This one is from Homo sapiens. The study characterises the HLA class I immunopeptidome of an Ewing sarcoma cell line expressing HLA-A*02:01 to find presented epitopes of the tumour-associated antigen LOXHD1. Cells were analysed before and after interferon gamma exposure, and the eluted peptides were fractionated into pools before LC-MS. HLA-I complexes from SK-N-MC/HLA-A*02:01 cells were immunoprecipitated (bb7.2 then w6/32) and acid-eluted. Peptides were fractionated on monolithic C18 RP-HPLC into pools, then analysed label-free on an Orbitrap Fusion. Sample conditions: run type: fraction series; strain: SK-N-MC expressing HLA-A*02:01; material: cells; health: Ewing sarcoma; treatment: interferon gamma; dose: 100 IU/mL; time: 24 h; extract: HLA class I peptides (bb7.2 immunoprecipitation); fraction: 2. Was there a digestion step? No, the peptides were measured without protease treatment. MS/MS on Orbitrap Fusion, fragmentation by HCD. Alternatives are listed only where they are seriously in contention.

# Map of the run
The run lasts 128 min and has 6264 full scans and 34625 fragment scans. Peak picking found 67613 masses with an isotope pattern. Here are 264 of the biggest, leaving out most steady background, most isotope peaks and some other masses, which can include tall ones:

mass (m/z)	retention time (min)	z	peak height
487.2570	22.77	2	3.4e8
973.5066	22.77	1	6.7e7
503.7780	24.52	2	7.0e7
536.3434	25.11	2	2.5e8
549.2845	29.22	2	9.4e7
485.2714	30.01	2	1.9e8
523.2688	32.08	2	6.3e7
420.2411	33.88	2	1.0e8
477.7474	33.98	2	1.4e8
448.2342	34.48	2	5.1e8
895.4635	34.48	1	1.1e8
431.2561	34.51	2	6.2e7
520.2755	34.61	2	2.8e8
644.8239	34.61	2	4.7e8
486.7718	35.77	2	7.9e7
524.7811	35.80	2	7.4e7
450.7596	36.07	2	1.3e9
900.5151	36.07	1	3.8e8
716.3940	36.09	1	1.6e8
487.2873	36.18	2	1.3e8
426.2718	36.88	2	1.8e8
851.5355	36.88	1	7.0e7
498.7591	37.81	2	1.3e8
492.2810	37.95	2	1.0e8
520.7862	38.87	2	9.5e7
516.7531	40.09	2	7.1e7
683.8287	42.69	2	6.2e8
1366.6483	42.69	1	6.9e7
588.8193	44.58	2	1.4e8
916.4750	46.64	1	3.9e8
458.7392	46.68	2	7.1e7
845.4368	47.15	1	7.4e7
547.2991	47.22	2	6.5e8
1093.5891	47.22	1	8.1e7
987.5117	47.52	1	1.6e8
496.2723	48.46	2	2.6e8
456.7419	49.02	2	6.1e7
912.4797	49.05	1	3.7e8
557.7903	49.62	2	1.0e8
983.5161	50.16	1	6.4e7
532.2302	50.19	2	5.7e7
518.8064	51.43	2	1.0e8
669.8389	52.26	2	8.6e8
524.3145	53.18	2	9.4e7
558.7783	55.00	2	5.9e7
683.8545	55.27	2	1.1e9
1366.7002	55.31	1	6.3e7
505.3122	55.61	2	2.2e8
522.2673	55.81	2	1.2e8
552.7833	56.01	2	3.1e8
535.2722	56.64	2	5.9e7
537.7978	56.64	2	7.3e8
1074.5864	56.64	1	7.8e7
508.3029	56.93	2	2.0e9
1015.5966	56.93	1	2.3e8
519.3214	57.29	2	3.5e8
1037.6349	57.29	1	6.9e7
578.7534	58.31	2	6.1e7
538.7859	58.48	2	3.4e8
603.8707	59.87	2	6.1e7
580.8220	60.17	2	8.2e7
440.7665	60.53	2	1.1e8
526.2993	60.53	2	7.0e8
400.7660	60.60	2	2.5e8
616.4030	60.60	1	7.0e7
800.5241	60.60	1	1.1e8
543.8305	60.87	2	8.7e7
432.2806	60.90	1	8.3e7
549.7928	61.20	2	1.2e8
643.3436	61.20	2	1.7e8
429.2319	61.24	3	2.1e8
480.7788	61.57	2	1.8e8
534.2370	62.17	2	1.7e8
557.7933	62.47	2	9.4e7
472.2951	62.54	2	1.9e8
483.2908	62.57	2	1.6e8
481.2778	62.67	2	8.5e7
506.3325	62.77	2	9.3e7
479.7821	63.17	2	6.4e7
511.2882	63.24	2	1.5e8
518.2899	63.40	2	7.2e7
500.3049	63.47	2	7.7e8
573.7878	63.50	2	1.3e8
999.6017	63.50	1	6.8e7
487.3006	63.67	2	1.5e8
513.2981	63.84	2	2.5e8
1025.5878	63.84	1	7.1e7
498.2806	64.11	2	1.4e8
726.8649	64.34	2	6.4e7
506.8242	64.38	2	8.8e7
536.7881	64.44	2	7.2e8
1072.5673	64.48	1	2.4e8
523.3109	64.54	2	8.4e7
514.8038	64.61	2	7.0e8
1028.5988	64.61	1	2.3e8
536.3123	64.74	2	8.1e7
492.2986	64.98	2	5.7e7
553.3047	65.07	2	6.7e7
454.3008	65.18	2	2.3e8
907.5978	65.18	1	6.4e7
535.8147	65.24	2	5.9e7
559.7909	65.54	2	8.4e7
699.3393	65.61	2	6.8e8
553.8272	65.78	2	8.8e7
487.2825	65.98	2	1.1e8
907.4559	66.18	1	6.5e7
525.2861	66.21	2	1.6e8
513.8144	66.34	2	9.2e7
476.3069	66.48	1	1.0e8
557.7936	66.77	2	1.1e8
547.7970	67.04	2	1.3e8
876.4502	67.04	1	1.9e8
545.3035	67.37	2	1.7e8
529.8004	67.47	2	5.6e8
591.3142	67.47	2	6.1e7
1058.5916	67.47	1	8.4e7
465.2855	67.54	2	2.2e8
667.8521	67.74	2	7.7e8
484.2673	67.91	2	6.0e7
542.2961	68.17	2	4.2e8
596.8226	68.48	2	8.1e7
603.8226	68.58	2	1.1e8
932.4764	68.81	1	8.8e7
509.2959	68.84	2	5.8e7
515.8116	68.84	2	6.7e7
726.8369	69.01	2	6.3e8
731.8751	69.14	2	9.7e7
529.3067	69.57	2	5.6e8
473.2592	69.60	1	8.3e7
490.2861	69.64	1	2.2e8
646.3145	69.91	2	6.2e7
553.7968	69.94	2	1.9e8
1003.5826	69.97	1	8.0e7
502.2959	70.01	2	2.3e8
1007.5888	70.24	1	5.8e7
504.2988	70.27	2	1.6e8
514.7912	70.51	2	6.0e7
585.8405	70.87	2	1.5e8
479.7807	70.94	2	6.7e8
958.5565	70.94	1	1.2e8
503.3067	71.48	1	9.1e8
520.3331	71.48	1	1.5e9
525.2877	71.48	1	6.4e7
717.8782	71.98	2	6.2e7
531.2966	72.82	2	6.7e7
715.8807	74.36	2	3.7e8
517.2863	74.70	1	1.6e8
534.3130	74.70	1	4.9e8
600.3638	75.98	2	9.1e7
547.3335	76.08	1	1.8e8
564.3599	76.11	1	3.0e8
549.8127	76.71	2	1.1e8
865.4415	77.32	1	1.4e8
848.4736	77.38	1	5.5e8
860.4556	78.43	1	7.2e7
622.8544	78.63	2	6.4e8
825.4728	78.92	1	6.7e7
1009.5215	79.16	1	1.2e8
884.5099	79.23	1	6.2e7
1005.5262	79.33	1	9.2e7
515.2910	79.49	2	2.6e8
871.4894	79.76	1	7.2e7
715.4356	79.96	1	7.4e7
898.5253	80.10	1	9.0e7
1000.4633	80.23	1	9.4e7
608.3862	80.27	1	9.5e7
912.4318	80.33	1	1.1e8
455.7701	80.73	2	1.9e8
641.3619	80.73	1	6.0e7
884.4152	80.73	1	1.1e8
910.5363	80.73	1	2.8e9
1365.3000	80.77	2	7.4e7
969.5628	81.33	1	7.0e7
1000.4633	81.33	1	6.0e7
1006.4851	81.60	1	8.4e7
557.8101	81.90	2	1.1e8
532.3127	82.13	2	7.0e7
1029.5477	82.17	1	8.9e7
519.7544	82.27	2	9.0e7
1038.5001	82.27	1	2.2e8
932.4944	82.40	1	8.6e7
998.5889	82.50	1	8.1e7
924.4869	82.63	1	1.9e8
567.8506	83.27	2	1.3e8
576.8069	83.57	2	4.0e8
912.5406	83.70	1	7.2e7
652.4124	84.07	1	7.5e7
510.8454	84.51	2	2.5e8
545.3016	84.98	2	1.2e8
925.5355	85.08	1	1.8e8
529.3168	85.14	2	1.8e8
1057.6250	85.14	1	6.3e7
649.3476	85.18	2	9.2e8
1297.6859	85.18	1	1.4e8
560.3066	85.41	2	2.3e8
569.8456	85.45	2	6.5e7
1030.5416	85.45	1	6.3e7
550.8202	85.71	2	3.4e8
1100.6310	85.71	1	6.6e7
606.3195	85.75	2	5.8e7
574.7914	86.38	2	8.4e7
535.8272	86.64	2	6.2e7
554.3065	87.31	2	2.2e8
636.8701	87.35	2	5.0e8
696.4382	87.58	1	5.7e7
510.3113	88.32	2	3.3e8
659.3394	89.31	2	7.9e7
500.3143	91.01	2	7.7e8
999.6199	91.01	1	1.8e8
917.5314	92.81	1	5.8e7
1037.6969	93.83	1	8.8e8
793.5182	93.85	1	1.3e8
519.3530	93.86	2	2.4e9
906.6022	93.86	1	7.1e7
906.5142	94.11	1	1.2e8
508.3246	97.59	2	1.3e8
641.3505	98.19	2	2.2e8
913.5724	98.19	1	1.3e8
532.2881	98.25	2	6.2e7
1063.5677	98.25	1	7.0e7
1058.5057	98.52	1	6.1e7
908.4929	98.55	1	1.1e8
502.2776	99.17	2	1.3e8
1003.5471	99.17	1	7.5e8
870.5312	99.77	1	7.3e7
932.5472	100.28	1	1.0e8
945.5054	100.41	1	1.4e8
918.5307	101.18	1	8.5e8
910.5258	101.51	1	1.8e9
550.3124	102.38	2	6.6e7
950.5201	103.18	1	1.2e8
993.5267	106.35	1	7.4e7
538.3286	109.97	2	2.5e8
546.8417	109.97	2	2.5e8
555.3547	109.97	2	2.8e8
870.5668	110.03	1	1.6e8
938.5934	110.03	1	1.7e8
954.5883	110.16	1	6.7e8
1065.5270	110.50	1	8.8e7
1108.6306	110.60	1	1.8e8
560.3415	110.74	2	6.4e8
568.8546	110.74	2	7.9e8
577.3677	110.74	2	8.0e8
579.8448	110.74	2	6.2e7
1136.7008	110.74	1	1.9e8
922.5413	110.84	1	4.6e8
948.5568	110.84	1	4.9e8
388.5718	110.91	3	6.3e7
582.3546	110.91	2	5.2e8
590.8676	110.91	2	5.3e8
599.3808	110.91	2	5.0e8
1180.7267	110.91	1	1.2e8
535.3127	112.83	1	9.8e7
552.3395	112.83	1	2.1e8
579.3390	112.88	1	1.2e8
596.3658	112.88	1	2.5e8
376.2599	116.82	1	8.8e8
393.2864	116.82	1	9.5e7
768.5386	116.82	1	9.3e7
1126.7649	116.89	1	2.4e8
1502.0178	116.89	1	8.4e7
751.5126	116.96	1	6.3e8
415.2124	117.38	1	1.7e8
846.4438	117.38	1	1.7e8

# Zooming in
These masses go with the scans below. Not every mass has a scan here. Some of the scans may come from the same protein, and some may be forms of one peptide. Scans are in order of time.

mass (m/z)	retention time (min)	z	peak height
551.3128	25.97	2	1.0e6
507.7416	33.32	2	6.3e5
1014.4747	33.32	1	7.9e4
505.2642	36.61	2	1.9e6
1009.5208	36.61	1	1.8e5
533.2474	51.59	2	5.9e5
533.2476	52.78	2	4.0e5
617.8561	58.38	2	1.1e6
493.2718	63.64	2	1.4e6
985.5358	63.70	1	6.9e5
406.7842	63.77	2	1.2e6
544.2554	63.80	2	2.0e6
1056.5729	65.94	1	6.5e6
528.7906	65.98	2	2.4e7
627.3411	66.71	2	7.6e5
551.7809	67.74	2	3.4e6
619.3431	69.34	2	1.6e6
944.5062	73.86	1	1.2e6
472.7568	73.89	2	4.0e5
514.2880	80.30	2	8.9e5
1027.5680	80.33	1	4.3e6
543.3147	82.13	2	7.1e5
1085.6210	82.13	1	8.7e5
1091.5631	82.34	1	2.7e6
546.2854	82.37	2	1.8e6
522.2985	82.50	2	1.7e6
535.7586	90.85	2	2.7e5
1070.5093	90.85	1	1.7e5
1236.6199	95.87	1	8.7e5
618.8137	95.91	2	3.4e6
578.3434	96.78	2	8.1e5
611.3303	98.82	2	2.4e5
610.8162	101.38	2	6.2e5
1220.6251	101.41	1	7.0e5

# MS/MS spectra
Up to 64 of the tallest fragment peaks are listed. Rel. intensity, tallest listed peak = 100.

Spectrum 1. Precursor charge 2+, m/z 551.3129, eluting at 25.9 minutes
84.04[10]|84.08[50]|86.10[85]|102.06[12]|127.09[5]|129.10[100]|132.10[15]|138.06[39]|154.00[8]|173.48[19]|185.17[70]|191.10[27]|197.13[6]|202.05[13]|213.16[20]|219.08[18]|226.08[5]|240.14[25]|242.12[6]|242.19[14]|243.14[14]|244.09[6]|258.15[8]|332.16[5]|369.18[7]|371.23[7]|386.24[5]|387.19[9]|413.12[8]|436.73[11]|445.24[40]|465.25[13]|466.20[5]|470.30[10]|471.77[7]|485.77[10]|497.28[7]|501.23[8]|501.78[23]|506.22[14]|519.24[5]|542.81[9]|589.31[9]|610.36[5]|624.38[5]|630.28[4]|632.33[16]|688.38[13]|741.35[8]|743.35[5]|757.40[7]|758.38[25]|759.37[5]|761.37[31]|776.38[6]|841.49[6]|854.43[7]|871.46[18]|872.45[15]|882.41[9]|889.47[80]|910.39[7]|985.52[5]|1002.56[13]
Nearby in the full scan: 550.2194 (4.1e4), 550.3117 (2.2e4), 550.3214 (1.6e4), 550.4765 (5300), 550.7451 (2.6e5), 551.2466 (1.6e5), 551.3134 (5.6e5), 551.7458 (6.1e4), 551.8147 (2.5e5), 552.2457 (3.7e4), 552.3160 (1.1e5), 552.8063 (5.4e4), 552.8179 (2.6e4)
Ion assignments:
  84.04 E-H2O immonium
  84.08 K-NH3 immonium
  86.10 L/I immonium
  102.06 E immonium
  132.10 y1
  185.17 a2
  213.16 b2
  226.08 int(EN-H2O)
  240.14 int(KE-H2O)
  242.19 int(LK)
  243.14 y2-H2O
  244.09 int(EN)
  258.15 int(KE)
  369.18 int(EKE-H2O)
  371.23 int(LKE)
  386.24 int(KEK)
  387.19 int(EKE)
  436.73 y7-NH3^2
  445.24 y7^2
  470.30 b4
  485.77 b8^2
  501.23 int(EKEN)
  501.78 y8^2
  542.81 precursor-NH3^2
  632.33 y5
  761.37 y6
  841.49 b7
  871.46 y7-H2O
  872.45 y7-NH3
  889.47 y7
  985.52 y8-NH3
  1002.56 y8
Possible identities:
1. VLKEKENEL 0.99

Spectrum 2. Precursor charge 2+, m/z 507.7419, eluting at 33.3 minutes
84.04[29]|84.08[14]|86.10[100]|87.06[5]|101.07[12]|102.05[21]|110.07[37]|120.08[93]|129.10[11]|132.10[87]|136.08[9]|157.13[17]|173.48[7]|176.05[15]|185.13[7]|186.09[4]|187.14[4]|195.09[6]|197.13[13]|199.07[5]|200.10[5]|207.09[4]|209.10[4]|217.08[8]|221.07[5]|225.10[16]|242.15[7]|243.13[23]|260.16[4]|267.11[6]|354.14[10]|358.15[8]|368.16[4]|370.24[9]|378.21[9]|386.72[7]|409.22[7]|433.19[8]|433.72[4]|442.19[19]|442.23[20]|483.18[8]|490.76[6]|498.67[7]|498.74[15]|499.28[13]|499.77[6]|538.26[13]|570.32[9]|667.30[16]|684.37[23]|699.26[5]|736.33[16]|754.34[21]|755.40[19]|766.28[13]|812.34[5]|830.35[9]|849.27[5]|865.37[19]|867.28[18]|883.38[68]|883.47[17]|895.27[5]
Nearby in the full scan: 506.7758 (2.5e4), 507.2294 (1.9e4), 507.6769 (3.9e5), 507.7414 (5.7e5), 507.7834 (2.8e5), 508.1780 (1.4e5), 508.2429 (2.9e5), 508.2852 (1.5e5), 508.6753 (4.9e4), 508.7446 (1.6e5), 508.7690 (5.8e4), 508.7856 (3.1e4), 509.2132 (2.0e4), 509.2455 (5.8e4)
Ion assignments:
  84.04 E-H2O immonium
  86.10 L/I immonium
  102.05 E immonium
  110.07 H immonium
  132.10 y1
  157.13 a2
  185.13 b2
  199.07 int(ES-H2O)
  207.09 int(SH-H2O)
  217.08 int(ES)
  225.10 int(SH)
  243.13 y2-H2O
  267.11 int(HE)
  354.14 int(SHE)
  409.22 b4
  433.19 b8-H2O^2
  442.19 b8^2
  483.18 int(SHEE)
  498.74 precursor-H2O^2
  538.26 b5
  667.30 b6
  736.33 b7-H2O
  754.34 b7
  812.34 y7-H2O
  830.35 y7
  865.37 b8-H2O
  883.38 b8
Possible identities:
1. ALSHEESEL 0.99
Another precursor seems to contribute: KLQEANAQL (2+), giving y2 260.16, b3 370.24, b5 570.32, b6 684.37, b7 755.40, b8 883.47

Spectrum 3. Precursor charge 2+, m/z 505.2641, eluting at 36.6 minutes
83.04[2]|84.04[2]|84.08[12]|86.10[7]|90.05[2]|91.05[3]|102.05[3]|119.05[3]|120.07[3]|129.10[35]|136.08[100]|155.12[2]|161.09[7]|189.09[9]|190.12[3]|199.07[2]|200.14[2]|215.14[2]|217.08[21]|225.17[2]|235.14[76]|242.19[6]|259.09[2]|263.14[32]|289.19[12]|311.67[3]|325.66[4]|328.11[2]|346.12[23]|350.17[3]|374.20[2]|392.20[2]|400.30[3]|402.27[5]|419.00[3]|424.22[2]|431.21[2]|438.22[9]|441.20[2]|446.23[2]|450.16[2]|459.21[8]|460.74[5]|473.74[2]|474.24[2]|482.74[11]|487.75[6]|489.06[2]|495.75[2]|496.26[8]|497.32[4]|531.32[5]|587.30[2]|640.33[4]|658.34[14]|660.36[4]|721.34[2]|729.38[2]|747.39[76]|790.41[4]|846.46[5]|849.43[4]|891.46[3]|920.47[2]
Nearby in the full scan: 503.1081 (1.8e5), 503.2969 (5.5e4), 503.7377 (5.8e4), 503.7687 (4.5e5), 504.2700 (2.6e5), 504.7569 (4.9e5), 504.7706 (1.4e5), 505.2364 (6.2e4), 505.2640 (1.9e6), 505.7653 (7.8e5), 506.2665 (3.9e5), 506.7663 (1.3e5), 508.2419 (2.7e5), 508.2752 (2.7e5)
Ion assignments:
  84.04 E-H2O immonium
  84.08 K-NH3 immonium
  86.10 L/I immonium
  90.05 y1
  102.05 E immonium
  136.08 Y immonium
  161.09 y2
  189.09 int(SE-CO)
  199.07 int(SE-H2O)
  200.14 int(KA)
  217.08 int(SE)
  235.14 a2
  242.19 int(LK)
  259.09 int(EE)
  263.14 b2
  289.19 y3
  328.11 int(SEE-H2O)
  346.12 int(SEE)
  350.17 b3
  374.20 y7^2
  402.27 y4
  459.21 int(SEEL)
  460.74 b8^2
  496.26 precursor-H2O^2
  531.32 y5
  660.36 y6
  721.34 b6
  729.38 y7-H2O
  747.39 y7
  846.46 y8
  849.43 b7
  920.47 b8
Possible identities:
1. YVSEELKAA 0.99

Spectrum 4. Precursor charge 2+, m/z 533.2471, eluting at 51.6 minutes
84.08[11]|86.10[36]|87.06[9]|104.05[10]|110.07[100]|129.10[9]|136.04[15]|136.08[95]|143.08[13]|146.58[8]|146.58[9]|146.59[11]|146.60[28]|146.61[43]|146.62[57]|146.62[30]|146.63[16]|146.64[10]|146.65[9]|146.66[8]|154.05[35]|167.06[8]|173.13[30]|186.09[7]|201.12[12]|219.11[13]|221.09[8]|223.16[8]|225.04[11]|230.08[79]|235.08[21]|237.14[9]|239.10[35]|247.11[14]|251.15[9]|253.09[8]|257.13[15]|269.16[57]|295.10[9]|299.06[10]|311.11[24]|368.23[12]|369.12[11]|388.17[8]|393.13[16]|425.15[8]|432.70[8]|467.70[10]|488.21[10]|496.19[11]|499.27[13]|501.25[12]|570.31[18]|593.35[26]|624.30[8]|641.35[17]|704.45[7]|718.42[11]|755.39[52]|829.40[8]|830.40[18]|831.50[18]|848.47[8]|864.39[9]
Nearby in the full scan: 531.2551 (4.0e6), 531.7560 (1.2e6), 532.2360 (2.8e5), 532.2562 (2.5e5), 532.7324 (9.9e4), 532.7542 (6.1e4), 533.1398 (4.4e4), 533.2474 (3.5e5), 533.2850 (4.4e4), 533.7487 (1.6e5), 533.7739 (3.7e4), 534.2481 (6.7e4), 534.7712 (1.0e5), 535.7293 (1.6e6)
Ion assignments:
  86.10 L/I immonium
  87.06 N immonium
  104.05 M immonium
  110.07 H immonium
  136.08 Y immonium
  247.11 b2-CH4SO
  251.15 y2-H2O
  257.13 int(NAA)
  269.16 y2
  311.11 b2
  368.23 y3
  388.17 int(NAAM)
  425.15 b3
  467.70 b8^2
  496.19 b4
  499.27 y4
  501.25 precursor-CH4SO^2
  570.31 y5
  641.35 y6
  755.39 y7
Possible identities:
1. YM(ox)NAAMVHI 0.99

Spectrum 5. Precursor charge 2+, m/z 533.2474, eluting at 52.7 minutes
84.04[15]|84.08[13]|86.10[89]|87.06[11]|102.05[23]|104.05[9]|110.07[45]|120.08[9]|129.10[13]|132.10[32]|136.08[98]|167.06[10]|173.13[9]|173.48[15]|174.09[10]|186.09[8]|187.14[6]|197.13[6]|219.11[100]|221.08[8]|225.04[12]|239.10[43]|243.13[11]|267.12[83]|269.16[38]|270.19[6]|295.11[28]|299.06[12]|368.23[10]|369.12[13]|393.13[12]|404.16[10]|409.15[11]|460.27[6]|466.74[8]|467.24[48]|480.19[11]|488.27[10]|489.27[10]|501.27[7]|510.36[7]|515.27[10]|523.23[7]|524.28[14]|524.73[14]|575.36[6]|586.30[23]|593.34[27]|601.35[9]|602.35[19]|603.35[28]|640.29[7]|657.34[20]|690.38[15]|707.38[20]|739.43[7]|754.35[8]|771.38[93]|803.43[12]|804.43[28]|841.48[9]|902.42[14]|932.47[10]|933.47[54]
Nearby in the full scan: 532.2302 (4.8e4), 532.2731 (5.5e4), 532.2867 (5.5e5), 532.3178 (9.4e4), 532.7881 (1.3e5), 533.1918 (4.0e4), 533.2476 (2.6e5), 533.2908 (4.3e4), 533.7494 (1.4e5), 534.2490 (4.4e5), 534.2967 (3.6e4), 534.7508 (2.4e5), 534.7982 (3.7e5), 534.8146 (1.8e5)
Ion assignments:
  86.10 L/I immonium
  87.06 N immonium
  104.05 M immonium
  110.07 H immonium
  132.10 y1
  136.08 Y immonium
  186.09 int(NA)
  267.12 a2
  269.16 y2
  295.11 b2
  368.23 y3
  404.16 int(NAAM(ox))
  409.15 b3
  480.19 b4
  515.27 y4
  524.73 precursor-NH3^2
  586.30 y5
  593.34 y6-CH4SO
  657.34 y6
  707.38 y7-CH4SO
  754.35 y7-NH3
  771.38 y7
  902.42 y8
Possible identities:
1. YMNAAM(ox)VHI 0.99

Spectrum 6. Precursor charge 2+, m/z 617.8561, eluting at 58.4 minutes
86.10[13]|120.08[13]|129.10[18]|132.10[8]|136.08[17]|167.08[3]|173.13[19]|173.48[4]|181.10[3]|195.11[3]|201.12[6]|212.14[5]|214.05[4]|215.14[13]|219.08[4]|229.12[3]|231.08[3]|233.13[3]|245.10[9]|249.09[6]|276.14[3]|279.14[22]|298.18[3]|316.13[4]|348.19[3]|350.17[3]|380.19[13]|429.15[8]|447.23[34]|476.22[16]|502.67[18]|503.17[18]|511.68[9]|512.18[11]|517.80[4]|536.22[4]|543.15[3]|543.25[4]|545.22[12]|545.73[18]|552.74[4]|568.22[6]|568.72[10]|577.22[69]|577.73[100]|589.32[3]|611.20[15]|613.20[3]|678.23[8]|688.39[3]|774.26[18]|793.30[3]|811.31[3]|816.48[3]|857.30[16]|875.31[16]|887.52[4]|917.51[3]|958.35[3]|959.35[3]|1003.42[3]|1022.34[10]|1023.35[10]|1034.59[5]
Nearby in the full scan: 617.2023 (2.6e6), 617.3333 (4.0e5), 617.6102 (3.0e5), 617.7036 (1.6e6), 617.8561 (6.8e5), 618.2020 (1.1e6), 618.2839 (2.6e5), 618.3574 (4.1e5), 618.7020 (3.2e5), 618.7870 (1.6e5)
Ion assignments:
  86.10 L/I immonium
  120.08 F immonium
  173.13 a2
  201.12 b2
  229.12 y2-H2O
  348.19 b3
  517.80 y9^2
  589.32 y5
  688.39 y6
  816.48 y7
  887.52 y8
  1034.59 y9
Possible identities:
1. SLFAKVKVDEV 0.90

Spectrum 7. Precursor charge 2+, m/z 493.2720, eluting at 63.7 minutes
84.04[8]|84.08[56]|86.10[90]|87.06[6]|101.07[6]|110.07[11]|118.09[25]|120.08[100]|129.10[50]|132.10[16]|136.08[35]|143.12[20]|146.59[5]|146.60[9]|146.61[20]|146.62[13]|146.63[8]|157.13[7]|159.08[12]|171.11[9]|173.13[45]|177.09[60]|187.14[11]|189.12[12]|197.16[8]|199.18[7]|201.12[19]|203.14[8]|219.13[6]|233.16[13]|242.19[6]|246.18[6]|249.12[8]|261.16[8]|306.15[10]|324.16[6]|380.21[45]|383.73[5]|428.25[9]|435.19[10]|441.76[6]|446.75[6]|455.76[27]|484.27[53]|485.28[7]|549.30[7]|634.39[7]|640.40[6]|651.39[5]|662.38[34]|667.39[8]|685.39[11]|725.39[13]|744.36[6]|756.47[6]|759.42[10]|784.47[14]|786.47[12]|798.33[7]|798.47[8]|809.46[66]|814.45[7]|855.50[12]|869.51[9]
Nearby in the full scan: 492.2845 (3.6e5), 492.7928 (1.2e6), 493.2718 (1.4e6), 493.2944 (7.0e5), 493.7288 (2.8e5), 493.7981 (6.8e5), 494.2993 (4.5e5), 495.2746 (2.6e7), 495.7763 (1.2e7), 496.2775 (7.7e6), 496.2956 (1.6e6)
Ion assignments:
  84.08 K-NH3 immonium
  86.10 L/I immonium
  120.08 F immonium
  136.08 Y immonium
  159.08 y2-H2O
  173.13 int(SI-CO)
  177.09 y2
  201.12 int(SI)
  233.16 int(IF-CO)
  242.19 b2
  249.12 int(FT)
  261.16 int(IF)
  306.15 y3-H2O
  324.16 y3
  446.75 b8-H2O^2
  455.76 b8^2
  484.27 precursor-H2O^2
  549.30 b5
  634.39 a6
  662.38 b6
  744.36 y7
  809.46 b7
Possible identities:
1. KLYGSIFTG 0.90

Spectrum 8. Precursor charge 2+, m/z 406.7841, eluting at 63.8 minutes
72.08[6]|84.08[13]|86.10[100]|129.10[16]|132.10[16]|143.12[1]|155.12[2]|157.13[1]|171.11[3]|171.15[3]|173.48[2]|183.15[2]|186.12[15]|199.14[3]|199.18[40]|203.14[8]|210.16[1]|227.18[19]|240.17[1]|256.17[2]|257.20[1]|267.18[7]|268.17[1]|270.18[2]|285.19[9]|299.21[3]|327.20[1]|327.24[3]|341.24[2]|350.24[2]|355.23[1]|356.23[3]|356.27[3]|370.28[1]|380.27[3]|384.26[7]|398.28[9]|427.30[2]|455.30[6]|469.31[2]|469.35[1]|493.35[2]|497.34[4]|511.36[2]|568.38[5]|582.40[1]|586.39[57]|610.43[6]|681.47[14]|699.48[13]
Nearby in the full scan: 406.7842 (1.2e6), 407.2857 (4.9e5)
Ion assignments:
  72.08 V immonium
  84.08 K-NH3 immonium
  86.10 L/I immonium
  132.10 y1
  143.12 int(LG-CO)
  171.11 int(LG)
  171.15 int(VV-CO)
  186.12 int(GK)
  199.14 int(VV)
  199.18 a2
  203.14 y2
  227.18 b2
  270.18 int(VVA)
  285.19 int(GKV)
  299.21 int(LGK)
  327.24 int(KVV)
  341.24 b7^2
  350.24 y7^2
  384.26 int(GKVV)
  398.28 int(LGKV)
  493.35 b5-H2O
  511.36 b5
  586.39 y6
  610.43 b6
  681.47 b7
  699.48 y7
Possible identities:
1. LLGKVVAL 0.90
2. LGKVLVAL 0.05

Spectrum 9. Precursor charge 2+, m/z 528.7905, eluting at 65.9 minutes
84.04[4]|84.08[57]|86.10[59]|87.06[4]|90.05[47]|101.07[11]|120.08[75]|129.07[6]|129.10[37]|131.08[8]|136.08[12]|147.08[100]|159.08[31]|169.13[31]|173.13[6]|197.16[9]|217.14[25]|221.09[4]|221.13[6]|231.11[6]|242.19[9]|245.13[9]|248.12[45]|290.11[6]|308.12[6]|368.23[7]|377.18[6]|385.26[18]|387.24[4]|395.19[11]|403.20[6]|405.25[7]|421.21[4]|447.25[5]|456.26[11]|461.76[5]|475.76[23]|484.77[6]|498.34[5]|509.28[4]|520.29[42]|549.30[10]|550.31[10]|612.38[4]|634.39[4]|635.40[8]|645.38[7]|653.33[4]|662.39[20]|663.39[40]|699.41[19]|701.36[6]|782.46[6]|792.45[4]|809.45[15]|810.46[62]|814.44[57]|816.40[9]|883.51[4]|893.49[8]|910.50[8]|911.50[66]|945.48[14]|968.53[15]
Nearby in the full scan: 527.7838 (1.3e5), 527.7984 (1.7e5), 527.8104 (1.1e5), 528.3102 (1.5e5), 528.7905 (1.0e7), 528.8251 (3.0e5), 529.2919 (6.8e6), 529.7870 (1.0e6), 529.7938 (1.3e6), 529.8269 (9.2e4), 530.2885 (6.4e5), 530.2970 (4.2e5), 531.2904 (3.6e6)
Relative to scan 7, this peptide measures about 71.04 Da heavier. Shared peaks include scan 7's b2, b5, b6 and b7. Shifted by that mass: scan 7's y2 to 248.12 (y3 here), y3 to 395.19 (y4 here).
Ion assignments:
  84.08 K-NH3 immonium
  86.10 L/I immonium
  90.05 y1
  120.08 F immonium
  129.07 y2-H2O
  131.08 int(TG-CO)
  136.08 Y immonium
  147.08 y2
  159.08 int(TG)
  221.09 int(YG)
  242.19 b2
  248.12 y3
  290.11 int(YGS-H2O)
  308.12 int(YGS)
  377.18 y4-H2O
  387.24 b3-H2O
  395.19 y4
  405.25 b3
  421.21 int(LYGS)
  549.30 b5
  634.39 a6
  662.39 b6
  809.45 b7
  910.50 b8
Possible identities:
1. KLYGSIFTGA 0.99
Another precursor seems to contribute: LMDSNLPRL (2+), giving b2 245.13, y3 385.26, y4 498.34, y5 612.38, y6 699.41, y7 814.44, y8 945.48

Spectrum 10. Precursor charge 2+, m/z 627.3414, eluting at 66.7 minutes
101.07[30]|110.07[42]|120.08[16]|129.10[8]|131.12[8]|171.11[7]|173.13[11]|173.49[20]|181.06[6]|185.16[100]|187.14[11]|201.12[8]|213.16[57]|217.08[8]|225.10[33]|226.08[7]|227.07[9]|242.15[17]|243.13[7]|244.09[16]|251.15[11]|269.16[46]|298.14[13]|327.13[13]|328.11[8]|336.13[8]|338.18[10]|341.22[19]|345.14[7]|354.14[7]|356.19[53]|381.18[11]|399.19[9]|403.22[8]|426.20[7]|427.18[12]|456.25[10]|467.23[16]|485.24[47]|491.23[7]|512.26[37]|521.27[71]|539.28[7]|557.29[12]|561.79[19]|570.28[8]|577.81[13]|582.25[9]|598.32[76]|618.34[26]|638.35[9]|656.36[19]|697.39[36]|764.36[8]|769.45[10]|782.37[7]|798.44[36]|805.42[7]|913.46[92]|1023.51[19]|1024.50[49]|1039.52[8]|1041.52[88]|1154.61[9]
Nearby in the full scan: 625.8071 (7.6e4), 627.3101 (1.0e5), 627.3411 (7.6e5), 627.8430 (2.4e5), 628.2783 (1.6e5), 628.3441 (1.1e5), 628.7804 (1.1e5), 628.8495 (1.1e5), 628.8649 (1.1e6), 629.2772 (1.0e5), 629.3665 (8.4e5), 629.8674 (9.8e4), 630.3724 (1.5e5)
Ion assignments:
  101.07 Q immonium
  110.07 H immonium
  173.13 int(TV-CO)
  185.16 a2
  201.12 int(TV)
  213.16 b2
  217.08 int(DT)
  225.10 int(SH)
  242.15 int(LQ)
  243.13 int(LE)
  244.09 int(QD)
  251.15 y2-H2O
  269.16 y2
  327.13 int(QDT-H2O)
  336.13 int(ESH-H2O)
  338.18 y3-H2O
  341.22 b3
  345.14 int(QDT)
  354.14 int(ESH)
  356.19 y3
  456.25 b4
  467.23 y4-H2O
  485.24 y4
  512.26 y9-H2O^2
  521.27 y9^2
  539.28 b5-H2O
  557.29 b5
  561.79 b10^2
  577.81 y10^2
  598.32 y5
  618.34 precursor-H2O^2
  638.35 b6-H2O
  656.36 b6
  697.39 y6
  769.45 b7
  798.44 y7
  913.46 y8
  1023.51 y9-H2O
  1024.50 y9-NH3
  1041.52 y9
  1154.61 y10
Possible identities:
1. VLQDTVLESHL 0.99

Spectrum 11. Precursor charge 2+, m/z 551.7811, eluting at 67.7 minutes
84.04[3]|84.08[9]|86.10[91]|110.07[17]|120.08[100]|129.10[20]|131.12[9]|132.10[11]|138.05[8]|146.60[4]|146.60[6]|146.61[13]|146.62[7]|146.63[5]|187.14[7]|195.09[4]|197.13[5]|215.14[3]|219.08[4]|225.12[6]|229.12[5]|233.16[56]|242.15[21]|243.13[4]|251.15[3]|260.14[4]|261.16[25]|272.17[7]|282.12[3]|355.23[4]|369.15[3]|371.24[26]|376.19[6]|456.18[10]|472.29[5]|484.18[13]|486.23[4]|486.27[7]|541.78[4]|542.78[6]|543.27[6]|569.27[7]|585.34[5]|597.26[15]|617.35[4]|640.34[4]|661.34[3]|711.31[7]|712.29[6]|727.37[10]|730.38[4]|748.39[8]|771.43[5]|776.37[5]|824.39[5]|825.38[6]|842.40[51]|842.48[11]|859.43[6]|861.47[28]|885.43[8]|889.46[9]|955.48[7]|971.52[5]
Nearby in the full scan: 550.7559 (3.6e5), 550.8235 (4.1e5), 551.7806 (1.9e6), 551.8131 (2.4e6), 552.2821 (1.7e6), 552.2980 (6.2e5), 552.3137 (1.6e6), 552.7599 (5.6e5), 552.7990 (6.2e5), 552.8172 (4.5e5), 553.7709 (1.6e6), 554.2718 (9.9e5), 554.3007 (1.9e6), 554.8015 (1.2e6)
Ion assignments:
  86.10 L/I immonium
  110.07 H immonium
  120.08 F immonium
  132.10 y1
  195.09 int(GH)
  229.12 y2-NH3
  233.16 a2
  251.15 int(HL)
  261.16 b2
  282.12 int(SGH)
  369.15 int(SSGH)
  376.19 b3
  486.23 b9^2
  542.78 precursor-H2O^2
  543.27 precursor-NH3^2
  640.34 y6
  727.37 y7
  824.39 y8-H2O
  825.38 y8-NH3
  842.40 y8
  955.48 y9
Possible identities:
1. FLDSSGHLNL 0.99
Another precursor seems to contribute: IQIMKVEEI (2+), giving b2 242.15, b3 355.23, y5 617.35, y6 748.39, b7 842.48, y7 861.47, b8 971.52

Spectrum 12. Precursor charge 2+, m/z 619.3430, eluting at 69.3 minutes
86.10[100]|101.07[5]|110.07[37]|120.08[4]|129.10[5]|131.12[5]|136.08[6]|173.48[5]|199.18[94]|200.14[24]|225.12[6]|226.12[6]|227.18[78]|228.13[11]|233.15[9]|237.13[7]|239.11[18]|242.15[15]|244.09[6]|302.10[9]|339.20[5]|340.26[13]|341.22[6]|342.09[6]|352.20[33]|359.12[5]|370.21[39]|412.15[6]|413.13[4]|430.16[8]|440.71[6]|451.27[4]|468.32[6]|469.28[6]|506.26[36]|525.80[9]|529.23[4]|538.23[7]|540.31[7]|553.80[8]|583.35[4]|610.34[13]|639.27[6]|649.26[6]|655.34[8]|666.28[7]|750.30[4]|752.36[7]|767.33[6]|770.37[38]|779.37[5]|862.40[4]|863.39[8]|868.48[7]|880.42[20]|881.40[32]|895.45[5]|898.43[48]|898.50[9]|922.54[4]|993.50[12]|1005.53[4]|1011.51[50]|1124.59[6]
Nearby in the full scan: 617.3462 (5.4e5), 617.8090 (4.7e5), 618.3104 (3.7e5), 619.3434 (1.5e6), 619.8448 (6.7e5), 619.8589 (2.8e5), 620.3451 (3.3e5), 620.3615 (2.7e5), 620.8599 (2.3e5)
Ion assignments:
  86.10 L/I immonium
  101.07 Q immonium
  110.07 H immonium
  199.18 a2
  227.18 b2
  233.15 y2
  237.13 int(VH)
  239.11 int(HT)
  242.15 int(IQ)
  244.09 int(QD)
  302.10 int(DDA)
  340.26 b3
  352.20 y3-H2O
  359.12 int(QDD)
  370.21 y3
  430.16 int(QDDA)
  440.71 y8-H2O^2
  451.27 y4-H2O
  468.32 b4
  469.28 y4
  506.26 y9^2
  540.31 y5
  553.80 b10^2
  583.35 b5
  610.34 precursor-H2O^2
  655.34 y6
  752.36 y7-H2O
  770.37 y7
  868.48 b8
  880.42 y8-H2O
  881.40 y8-NH3
  898.43 y8
  993.50 y9-H2O
  1005.53 b9
  1011.51 y9
  1124.59 y10
Possible identities:
1. LLIQDDAVHTL 0.99

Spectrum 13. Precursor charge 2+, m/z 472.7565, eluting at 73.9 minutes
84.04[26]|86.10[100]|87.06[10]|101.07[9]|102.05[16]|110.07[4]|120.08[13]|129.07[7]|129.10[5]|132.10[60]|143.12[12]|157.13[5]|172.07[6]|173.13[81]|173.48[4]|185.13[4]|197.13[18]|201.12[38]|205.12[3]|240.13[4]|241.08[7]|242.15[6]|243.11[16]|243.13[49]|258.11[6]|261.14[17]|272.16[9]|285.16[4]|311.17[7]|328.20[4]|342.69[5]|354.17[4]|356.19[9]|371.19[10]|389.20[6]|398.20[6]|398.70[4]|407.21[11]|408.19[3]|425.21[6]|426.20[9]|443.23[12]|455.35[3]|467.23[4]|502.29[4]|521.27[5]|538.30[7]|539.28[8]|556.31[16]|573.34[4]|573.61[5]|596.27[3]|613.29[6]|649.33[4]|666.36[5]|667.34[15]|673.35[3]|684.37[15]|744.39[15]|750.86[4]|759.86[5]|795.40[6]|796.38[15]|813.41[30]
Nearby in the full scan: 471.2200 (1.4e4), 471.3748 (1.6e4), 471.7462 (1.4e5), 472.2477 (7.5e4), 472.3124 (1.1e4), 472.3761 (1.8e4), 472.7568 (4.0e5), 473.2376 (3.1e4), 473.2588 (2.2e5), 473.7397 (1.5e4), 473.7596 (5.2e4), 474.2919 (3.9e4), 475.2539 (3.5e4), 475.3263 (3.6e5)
Ion assignments:
  84.04 E-H2O immonium
  86.10 L/I immonium
  87.06 N immonium
  101.07 Q immonium
  102.05 E immonium
  129.07 int(AG)
  132.10 y1
  157.13 int(LA-CO)
  172.07 int(GN)
  173.13 a2
  185.13 int(LA)
  201.12 b2
  242.15 int(LQ)
  243.11 int(AGN)
  243.13 y2-H2O
  258.11 int(QE)
  261.14 y2
  272.16 b3
  285.16 int(GNL)
  311.17 b4-H2O
  356.19 int(NLQ)
  371.19 y3-H2O
  389.20 y3
  425.21 b5-H2O
  426.20 b5-NH3
  443.23 b5
  502.29 y4
  538.30 b6-H2O
  539.28 b6-NH3
  556.31 b6
  666.36 b7-H2O
  667.34 b7-NH3
  673.35 y6
  684.37 b7
  744.39 y7
  795.40 b8-H2O
  796.38 b8-NH3
  813.41 b8
Possible identities:
1. SLAGNLQEL 0.95

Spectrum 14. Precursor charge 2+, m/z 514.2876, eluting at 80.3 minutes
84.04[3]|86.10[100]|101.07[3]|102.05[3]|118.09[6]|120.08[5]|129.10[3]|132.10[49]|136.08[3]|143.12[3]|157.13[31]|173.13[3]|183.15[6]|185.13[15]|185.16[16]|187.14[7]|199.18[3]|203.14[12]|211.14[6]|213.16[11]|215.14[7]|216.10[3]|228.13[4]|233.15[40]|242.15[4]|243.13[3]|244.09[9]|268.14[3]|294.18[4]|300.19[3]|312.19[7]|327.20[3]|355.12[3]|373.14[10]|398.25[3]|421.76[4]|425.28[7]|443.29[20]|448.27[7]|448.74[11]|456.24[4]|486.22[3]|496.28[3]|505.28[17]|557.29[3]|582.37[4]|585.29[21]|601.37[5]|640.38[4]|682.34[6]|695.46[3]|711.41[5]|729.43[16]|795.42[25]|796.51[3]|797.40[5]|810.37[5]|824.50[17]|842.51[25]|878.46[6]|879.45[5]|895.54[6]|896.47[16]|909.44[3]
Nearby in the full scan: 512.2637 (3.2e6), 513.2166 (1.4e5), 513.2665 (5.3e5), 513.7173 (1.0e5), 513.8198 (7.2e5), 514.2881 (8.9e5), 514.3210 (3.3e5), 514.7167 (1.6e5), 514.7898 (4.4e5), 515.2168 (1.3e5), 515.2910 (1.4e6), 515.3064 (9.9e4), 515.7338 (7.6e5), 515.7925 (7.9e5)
Ion assignments:
  84.04 E-H2O immonium
  86.10 L/I immonium
  102.05 E immonium
  132.10 y1
  183.15 int(PL-CO)
  185.16 a2
  211.14 int(PL)
  213.16 b2
  215.14 y2-H2O
  216.10 int(NE-CO)
  228.13 int(LN)
  233.15 y2
  244.09 int(NE)
  294.18 int(PLT-H2O)
  312.19 int(PLT)
  327.20 b3
  355.12 int(NEE-H2O)
  373.14 int(NEE)
  425.28 y4-H2O
  443.29 y4
  456.24 b4
  486.22 int(LNEE)
  505.28 precursor-H2O^2
  557.29 a5
  585.29 b5
  682.34 b6
  795.42 b7
  797.40 y7-H2O
  878.46 b8-H2O
  879.45 b8-NH3
  896.47 b8
Possible identities:
1. VLNEEPLTL 0.99
Another precursor seems to contribute: ALLQRLEAL (2+), giving b2 185.13, y2 203.14, b5 582.37, y5 601.37, b6 695.46, y6 729.43, b7 824.50, y7 842.51, b8 895.54

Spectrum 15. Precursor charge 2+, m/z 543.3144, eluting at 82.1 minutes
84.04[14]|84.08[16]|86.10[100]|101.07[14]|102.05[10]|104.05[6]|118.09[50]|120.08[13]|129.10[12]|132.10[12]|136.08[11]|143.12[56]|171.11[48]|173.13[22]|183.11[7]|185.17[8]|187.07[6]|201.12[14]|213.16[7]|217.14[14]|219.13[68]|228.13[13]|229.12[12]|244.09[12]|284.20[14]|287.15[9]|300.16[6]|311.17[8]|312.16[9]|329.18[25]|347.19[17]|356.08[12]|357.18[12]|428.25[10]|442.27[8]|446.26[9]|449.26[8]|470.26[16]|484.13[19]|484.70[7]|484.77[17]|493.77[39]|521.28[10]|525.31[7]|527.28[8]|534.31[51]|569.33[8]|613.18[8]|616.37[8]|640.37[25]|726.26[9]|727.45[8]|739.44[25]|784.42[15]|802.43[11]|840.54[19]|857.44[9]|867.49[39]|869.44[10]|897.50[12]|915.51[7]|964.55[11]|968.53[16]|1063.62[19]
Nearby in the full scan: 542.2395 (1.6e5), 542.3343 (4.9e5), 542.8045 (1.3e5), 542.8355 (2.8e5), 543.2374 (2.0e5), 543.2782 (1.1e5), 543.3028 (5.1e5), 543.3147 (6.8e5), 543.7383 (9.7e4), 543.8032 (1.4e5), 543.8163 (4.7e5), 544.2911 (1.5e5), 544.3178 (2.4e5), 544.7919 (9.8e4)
Ion assignments:
  84.04 E-H2O immonium
  86.10 L/I immonium
  101.07 Q immonium
  102.05 E immonium
  118.09 y1
  143.12 a2
  171.11 b2
  185.17 int(VL-CO)
  187.07 int(GE)
  201.12 y2-H2O
  213.16 int(VL)
  219.13 y2
  228.13 int(VQ)
  244.09 int(GEG)
  284.20 b3
  300.16 int(LGE)
  329.18 y3-H2O
  347.19 y3
  357.18 int(LGEG)
  428.25 y4-H2O
  442.27 a5
  446.26 y4
  470.26 b5
  527.28 b6
  534.31 precursor-H2O^2
  616.37 y6
  640.37 b7
  739.44 b8
  784.42 y8-H2O
  802.43 y8
  867.49 b9
  897.50 y9-H2O
  915.51 y9
  968.53 b10
Possible identities:
1. AVLGEGLVQTV 0.99

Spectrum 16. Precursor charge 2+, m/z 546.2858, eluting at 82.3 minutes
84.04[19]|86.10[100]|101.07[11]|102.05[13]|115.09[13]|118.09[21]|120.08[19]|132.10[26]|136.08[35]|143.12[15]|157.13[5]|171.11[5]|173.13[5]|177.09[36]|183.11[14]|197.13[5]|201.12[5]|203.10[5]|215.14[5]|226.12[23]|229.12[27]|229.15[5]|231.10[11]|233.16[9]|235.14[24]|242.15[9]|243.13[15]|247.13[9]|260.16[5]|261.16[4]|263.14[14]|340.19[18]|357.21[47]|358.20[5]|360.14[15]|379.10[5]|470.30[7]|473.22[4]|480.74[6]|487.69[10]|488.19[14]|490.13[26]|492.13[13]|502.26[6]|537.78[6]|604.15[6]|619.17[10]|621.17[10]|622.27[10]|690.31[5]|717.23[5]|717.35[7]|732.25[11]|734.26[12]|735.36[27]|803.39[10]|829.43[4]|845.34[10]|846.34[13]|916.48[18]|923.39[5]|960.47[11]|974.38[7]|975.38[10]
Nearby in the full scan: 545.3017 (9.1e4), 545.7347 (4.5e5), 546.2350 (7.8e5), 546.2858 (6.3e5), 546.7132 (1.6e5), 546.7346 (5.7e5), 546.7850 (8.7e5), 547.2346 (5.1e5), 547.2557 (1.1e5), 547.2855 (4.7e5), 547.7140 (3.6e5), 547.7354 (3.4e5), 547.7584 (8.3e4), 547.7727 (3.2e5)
Ion assignments:
  84.04 E-H2O immonium
  86.10 L/I immonium
  101.07 Q immonium
  102.05 E immonium
  132.10 y1
  136.08 Y immonium
  173.13 int(VT-CO)
  183.11 int(VT-H2O)
  201.12 int(VT)
  203.10 int(TE-CO)
  226.12 int(PQ)
  231.10 int(TE)
  235.14 a2
  242.15 y2-H2O
  243.13 y2-NH3
  260.16 y2
  263.14 b2
  340.19 y3-NH3
  357.21 y3
  360.14 int(TEE)
  470.30 y4
  473.22 int(TEEL)
  622.27 b5
  717.35 b6-H2O
  735.36 b6
  829.43 y7
  960.47 b8
Possible identities:
1. YVTEELPQL 0.95

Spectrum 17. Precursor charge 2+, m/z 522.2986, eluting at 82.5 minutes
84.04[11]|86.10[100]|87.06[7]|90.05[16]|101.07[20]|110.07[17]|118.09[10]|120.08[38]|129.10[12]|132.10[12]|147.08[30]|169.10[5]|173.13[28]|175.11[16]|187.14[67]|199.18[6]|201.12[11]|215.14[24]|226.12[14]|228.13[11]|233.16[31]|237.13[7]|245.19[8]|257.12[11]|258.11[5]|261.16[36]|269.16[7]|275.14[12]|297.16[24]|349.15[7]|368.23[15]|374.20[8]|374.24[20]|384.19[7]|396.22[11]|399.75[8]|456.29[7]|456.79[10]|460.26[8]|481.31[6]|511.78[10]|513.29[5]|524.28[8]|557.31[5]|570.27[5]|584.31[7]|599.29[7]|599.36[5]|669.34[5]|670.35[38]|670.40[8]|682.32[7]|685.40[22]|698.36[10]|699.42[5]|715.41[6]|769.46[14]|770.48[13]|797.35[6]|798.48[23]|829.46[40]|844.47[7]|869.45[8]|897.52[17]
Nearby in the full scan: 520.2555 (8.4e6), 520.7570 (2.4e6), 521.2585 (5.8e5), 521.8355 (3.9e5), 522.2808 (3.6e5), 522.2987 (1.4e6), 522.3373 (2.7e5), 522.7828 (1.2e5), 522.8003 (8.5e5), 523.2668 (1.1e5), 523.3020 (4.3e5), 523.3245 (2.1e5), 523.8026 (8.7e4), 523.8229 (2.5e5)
Ion assignments: no assignments
Possible identities: unidentified

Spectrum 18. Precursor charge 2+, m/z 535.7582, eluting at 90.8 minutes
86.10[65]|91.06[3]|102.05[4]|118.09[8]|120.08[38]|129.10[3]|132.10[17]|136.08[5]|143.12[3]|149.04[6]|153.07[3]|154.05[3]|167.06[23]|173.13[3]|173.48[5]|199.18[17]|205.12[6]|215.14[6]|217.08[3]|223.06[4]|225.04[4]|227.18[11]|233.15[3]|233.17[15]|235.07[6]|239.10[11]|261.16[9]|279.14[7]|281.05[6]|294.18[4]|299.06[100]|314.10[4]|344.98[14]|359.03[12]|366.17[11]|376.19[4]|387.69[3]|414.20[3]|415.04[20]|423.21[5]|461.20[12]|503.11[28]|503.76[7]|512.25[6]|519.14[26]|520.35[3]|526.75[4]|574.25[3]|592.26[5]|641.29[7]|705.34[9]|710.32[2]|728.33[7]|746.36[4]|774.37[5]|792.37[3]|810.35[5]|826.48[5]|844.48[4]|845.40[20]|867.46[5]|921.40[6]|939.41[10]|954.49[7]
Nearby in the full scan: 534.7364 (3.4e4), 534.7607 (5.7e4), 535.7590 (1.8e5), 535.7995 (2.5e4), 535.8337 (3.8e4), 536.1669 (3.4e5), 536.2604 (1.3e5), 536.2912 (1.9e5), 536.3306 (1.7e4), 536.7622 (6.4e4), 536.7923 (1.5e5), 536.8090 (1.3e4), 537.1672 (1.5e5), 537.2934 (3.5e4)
Ion assignments:
  86.10 L/I immonium
  102.05 E immonium
  120.08 F immonium
  132.10 y1
  215.14 y2-CH4SO
  233.17 a2
  261.16 b2
  279.14 y2
  366.17 y3
  376.19 b3
  503.76 precursor-CH4SO^2
  526.75 precursor-H2O^2
  574.25 b5-H2O
  592.26 b5
  705.34 b6
  746.36 y7-CH4SO
  774.37 b7-H2O
  792.37 b7
  810.35 y7
  921.40 b8-H2O
  939.41 b8
Possible identities:
1. FLDSELSM(ox)L 0.99

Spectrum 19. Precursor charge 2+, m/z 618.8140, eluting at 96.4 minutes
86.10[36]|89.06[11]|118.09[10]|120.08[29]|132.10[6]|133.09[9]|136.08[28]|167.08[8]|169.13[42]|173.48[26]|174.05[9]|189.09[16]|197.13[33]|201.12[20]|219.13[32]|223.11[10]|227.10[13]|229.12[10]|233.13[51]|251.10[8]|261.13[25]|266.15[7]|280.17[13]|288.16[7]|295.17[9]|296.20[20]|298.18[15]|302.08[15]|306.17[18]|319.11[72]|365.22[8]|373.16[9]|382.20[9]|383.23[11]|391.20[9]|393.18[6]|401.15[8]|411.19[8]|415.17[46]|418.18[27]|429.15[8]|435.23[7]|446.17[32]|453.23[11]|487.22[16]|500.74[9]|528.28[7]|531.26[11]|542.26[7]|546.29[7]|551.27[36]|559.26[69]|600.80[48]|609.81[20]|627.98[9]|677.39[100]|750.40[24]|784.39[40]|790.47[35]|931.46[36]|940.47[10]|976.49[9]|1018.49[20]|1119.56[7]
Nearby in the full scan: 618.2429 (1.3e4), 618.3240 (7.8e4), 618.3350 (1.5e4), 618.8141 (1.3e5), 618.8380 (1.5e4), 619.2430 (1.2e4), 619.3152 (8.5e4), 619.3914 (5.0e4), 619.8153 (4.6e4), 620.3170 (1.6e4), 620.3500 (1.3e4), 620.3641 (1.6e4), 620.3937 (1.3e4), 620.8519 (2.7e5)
Ion assignments:
  86.10 L/I immonium
  118.09 y1
  120.08 F immonium
  197.13 b2-CH4SO
  201.12 y2-H2O
  219.13 y2
  233.13 a2
  261.13 b2
  280.17 int(PSL-H2O)
  288.16 y3-H2O
  298.18 int(PSL)
  306.17 y3
  411.19 int(PEPS)
  435.23 y4-H2O
  453.23 y4
  487.22 b4
  609.81 precursor-H2O^2
  750.40 y7
  784.39 b7
  931.46 b8
  976.49 y9
  1018.49 b9
Possible identities:
1. M(ox)LPEPSLFSTV 0.99

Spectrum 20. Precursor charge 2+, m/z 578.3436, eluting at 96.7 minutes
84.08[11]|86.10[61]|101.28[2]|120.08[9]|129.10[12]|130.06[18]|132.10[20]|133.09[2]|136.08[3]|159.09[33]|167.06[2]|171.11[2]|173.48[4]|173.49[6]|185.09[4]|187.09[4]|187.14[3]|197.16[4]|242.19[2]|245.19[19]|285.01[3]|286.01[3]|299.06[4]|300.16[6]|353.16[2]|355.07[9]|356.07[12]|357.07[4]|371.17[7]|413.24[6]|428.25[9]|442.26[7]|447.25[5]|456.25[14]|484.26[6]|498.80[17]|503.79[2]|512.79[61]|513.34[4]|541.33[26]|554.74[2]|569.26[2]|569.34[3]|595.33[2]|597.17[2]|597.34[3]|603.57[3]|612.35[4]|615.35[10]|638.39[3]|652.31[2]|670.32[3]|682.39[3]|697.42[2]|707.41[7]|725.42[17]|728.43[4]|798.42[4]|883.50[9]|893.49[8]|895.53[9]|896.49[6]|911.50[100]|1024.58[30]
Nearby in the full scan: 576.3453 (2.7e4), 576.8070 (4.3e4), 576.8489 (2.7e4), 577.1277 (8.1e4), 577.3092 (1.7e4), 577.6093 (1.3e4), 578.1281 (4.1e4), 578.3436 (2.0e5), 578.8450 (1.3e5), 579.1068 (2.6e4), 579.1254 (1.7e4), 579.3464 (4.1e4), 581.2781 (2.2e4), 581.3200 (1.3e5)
Ion assignments:
  84.08 K-NH3 immonium
  86.10 L/I immonium
  132.10 y1
  159.09 W immonium
  171.11 int(LG)
  185.09 int(PS)
  242.19 b2
  245.19 y2
  300.16 int(LGE)
  353.16 int(PSW-H2O)
  371.17 int(PSW)
  413.24 int(LGEL)
  428.25 b4
  447.25 b8-H2O^2
  456.25 b8^2
  484.26 int(LPSW)
  503.79 b9-H2O^2
  512.79 b9^2
  513.34 a5
  541.33 b5
  569.34 precursor-H2O^2
  597.34 y5-H2O
  615.35 y5
  638.39 b6
  697.42 a7
  707.41 b7-H2O
  725.42 b7
  728.43 y6
  883.50 a8
  893.49 b8-H2O
  896.49 y8-H2O
  911.50 b8
  1024.58 b9
Possible identities:
1. KLGELPSWIL 0.99

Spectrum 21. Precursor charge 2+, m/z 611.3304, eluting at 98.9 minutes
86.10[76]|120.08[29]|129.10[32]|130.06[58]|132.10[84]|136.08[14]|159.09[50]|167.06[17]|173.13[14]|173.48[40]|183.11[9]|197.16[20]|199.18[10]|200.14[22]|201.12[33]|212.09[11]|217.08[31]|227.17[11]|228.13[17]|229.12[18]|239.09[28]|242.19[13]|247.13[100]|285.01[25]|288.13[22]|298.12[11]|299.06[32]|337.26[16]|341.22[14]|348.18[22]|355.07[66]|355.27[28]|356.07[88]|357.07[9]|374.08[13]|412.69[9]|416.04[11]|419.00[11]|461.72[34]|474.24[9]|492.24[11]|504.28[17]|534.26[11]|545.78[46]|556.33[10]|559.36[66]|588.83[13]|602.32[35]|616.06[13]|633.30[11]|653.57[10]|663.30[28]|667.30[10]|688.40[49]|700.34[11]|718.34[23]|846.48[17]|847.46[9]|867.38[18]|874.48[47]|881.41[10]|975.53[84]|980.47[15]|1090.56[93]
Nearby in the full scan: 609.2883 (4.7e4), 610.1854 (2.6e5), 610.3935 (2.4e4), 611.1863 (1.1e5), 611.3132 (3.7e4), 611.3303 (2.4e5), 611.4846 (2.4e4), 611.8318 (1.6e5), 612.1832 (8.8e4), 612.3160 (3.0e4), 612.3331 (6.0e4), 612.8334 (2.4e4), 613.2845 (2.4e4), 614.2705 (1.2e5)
Ion assignments:
  86.10 L/I immonium
  120.08 F immonium
  132.10 y1
  159.09 W immonium
  199.18 int(LL-CO)
  217.08 int(TD)
  227.17 int(LL)
  229.12 y2-H2O
  242.19 b2
  247.13 y2
  288.13 int(WT)
  337.26 b3-H2O
  348.18 y3
  355.27 b3
  534.26 y4
  545.78 b9^2
  559.36 b5
  602.32 precursor-H2O^2
  663.30 y5
  688.40 b6
  867.38 y7
  874.48 b7
  975.53 b8
  980.47 y8
  1090.56 b9
Possible identities:
1. KLLGFEWTDL 0.99

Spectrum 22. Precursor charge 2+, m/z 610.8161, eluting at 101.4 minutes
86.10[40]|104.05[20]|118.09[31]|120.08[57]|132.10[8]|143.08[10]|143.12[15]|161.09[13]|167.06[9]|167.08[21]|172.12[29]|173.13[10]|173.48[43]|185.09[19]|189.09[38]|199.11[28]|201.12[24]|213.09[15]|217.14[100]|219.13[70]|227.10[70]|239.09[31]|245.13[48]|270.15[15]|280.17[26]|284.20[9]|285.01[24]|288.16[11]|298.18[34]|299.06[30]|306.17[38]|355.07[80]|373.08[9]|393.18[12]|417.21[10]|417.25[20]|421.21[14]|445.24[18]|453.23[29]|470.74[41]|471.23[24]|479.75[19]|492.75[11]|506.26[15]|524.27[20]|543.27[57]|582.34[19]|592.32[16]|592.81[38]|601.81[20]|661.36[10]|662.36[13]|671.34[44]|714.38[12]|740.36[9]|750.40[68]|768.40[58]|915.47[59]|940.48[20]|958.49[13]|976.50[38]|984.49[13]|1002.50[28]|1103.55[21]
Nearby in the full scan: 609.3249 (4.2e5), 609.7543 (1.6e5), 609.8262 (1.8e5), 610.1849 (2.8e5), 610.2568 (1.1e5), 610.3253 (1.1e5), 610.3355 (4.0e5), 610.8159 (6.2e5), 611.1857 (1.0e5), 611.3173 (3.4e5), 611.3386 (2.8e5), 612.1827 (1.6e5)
Compared with scan 19, the neutral mass is about 16.00 Da lighter. Shared peaks include scan 19's y1, y2, y3, y4, y7 and y9. Shifted by that mass: that scan's b2 to 245.13, b4 to 471.23, b7 to 768.40, b8 to 915.47, b9 to 1002.50.
Ion assignments:
  86.10 L/I immonium
  104.05 M immonium
  118.09 y1
  120.08 F immonium
  161.09 int(ST-CO)
  167.08 int(PS-H2O)
  185.09 int(PS)
  189.09 int(ST)
  199.11 int(PE-CO)
  201.12 y2-H2O
  217.14 a2
  219.13 y2
  227.10 int(PE)
  245.13 b2
  280.17 int(PSL-H2O)
  288.16 y3-H2O
  298.18 int(PSL)
  306.17 y3
  445.24 int(PSLF)
  453.23 y4
  471.23 b4
  524.27 int(PEPSL)
  601.81 precursor-H2O^2
  671.34 int(PEPSLF)
  750.40 y7
  768.40 b7
  915.47 b8
  958.49 y9-H2O
  976.50 y9
  984.49 b9-H2O
  1002.50 b9
  1103.55 b10
Possible identities:
1. MLPEPSLFSTV 0.99

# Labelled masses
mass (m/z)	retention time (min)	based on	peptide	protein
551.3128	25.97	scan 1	VLKEKENEL	KTN1
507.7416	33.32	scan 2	ALSHEESEL	CEBPZ
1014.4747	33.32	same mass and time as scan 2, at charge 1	ALSHEESEL	CEBPZ
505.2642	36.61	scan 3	YVSEELKAA	TSHZ3
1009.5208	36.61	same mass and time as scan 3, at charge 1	YVSEELKAA	TSHZ3
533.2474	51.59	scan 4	YM(ox)NAAMVHI	RTN3
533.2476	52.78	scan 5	YMNAAM(ox)VHI	RTN3
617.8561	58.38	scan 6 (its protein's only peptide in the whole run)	SLFAKVKVDEV	Hemoglobin fetal subunit beta (P02081) of Bos taurus (or a close relative), a contaminant (rests on one peptide)
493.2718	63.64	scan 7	KLYGSIFTG	TSHZ3
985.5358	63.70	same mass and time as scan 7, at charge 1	KLYGSIFTG	TSHZ3
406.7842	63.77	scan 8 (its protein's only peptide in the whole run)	LLGKVVAL	TELO2 (rests on one peptide)
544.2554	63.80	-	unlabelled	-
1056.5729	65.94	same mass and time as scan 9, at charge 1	KLYGSIFTGA	TSHZ3
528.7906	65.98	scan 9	KLYGSIFTGA	TSHZ3
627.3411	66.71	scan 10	VLQDTVLESHL	NOL6
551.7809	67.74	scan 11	FLDSSGHLNL	NOL6
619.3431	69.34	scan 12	LLIQDDAVHTL	CEBPZ
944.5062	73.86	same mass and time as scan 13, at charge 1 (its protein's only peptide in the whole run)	SLAGNLQEL	VAX1 (rests on one peptide)
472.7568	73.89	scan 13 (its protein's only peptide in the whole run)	SLAGNLQEL	VAX1 (rests on one peptide)
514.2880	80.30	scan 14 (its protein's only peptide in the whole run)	VLNEEPLTL	PKD1 (rests on one peptide)
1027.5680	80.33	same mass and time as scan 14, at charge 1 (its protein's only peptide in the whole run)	VLNEEPLTL	PKD1 (rests on one peptide)
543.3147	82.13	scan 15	AVLGEGLVQTV	NOL6
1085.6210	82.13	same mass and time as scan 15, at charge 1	AVLGEGLVQTV	NOL6
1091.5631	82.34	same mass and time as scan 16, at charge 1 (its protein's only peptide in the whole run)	YVTEELPQL	ESD (rests on one peptide)
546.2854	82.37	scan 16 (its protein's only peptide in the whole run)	YVTEELPQL	ESD (rests on one peptide)
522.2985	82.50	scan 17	unlabelled	-
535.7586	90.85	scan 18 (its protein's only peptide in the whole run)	FLDSELSM(ox)L	R3HCC1L (rests on one peptide)
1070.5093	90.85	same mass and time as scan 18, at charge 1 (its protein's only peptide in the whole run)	FLDSELSM(ox)L	R3HCC1L (rests on one peptide)
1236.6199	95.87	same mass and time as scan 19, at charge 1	M(ox)LPEPSLFSTV	TSHZ3
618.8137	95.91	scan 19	M(ox)LPEPSLFSTV	TSHZ3
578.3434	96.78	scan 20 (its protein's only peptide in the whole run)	KLGELPSWIL	ATP5MF (rests on one peptide)
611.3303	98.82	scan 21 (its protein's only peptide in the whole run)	KLLGFEWTDL	GGCX (rests on one peptide)
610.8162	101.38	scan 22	MLPEPSLFSTV	TSHZ3
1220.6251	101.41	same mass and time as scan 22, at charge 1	MLPEPSLFSTV	TSHZ3

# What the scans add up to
- Scans 2 and 12: 2 peptides of CCAAT/enhancer-binding protein zeta (CEBPZ, Q03701). These scans cover residues 253-263 and 449-457 of its 1054 residues.
- Scans 3, 7, 9, 19 and 22: 4 peptides of Teashirt homolog 3 (TSHZ3, Q63HK5). These scans cover residues 15-23, 184-194 and 202-211 of its 1081 residues.
- Scans 10, 11 and 15: 3 peptides of Nucleolar protein 6 (NOL6, Q9H6R4). These scans cover residues 301-311, 416-425 and 1127-1137 of its 1146 residues.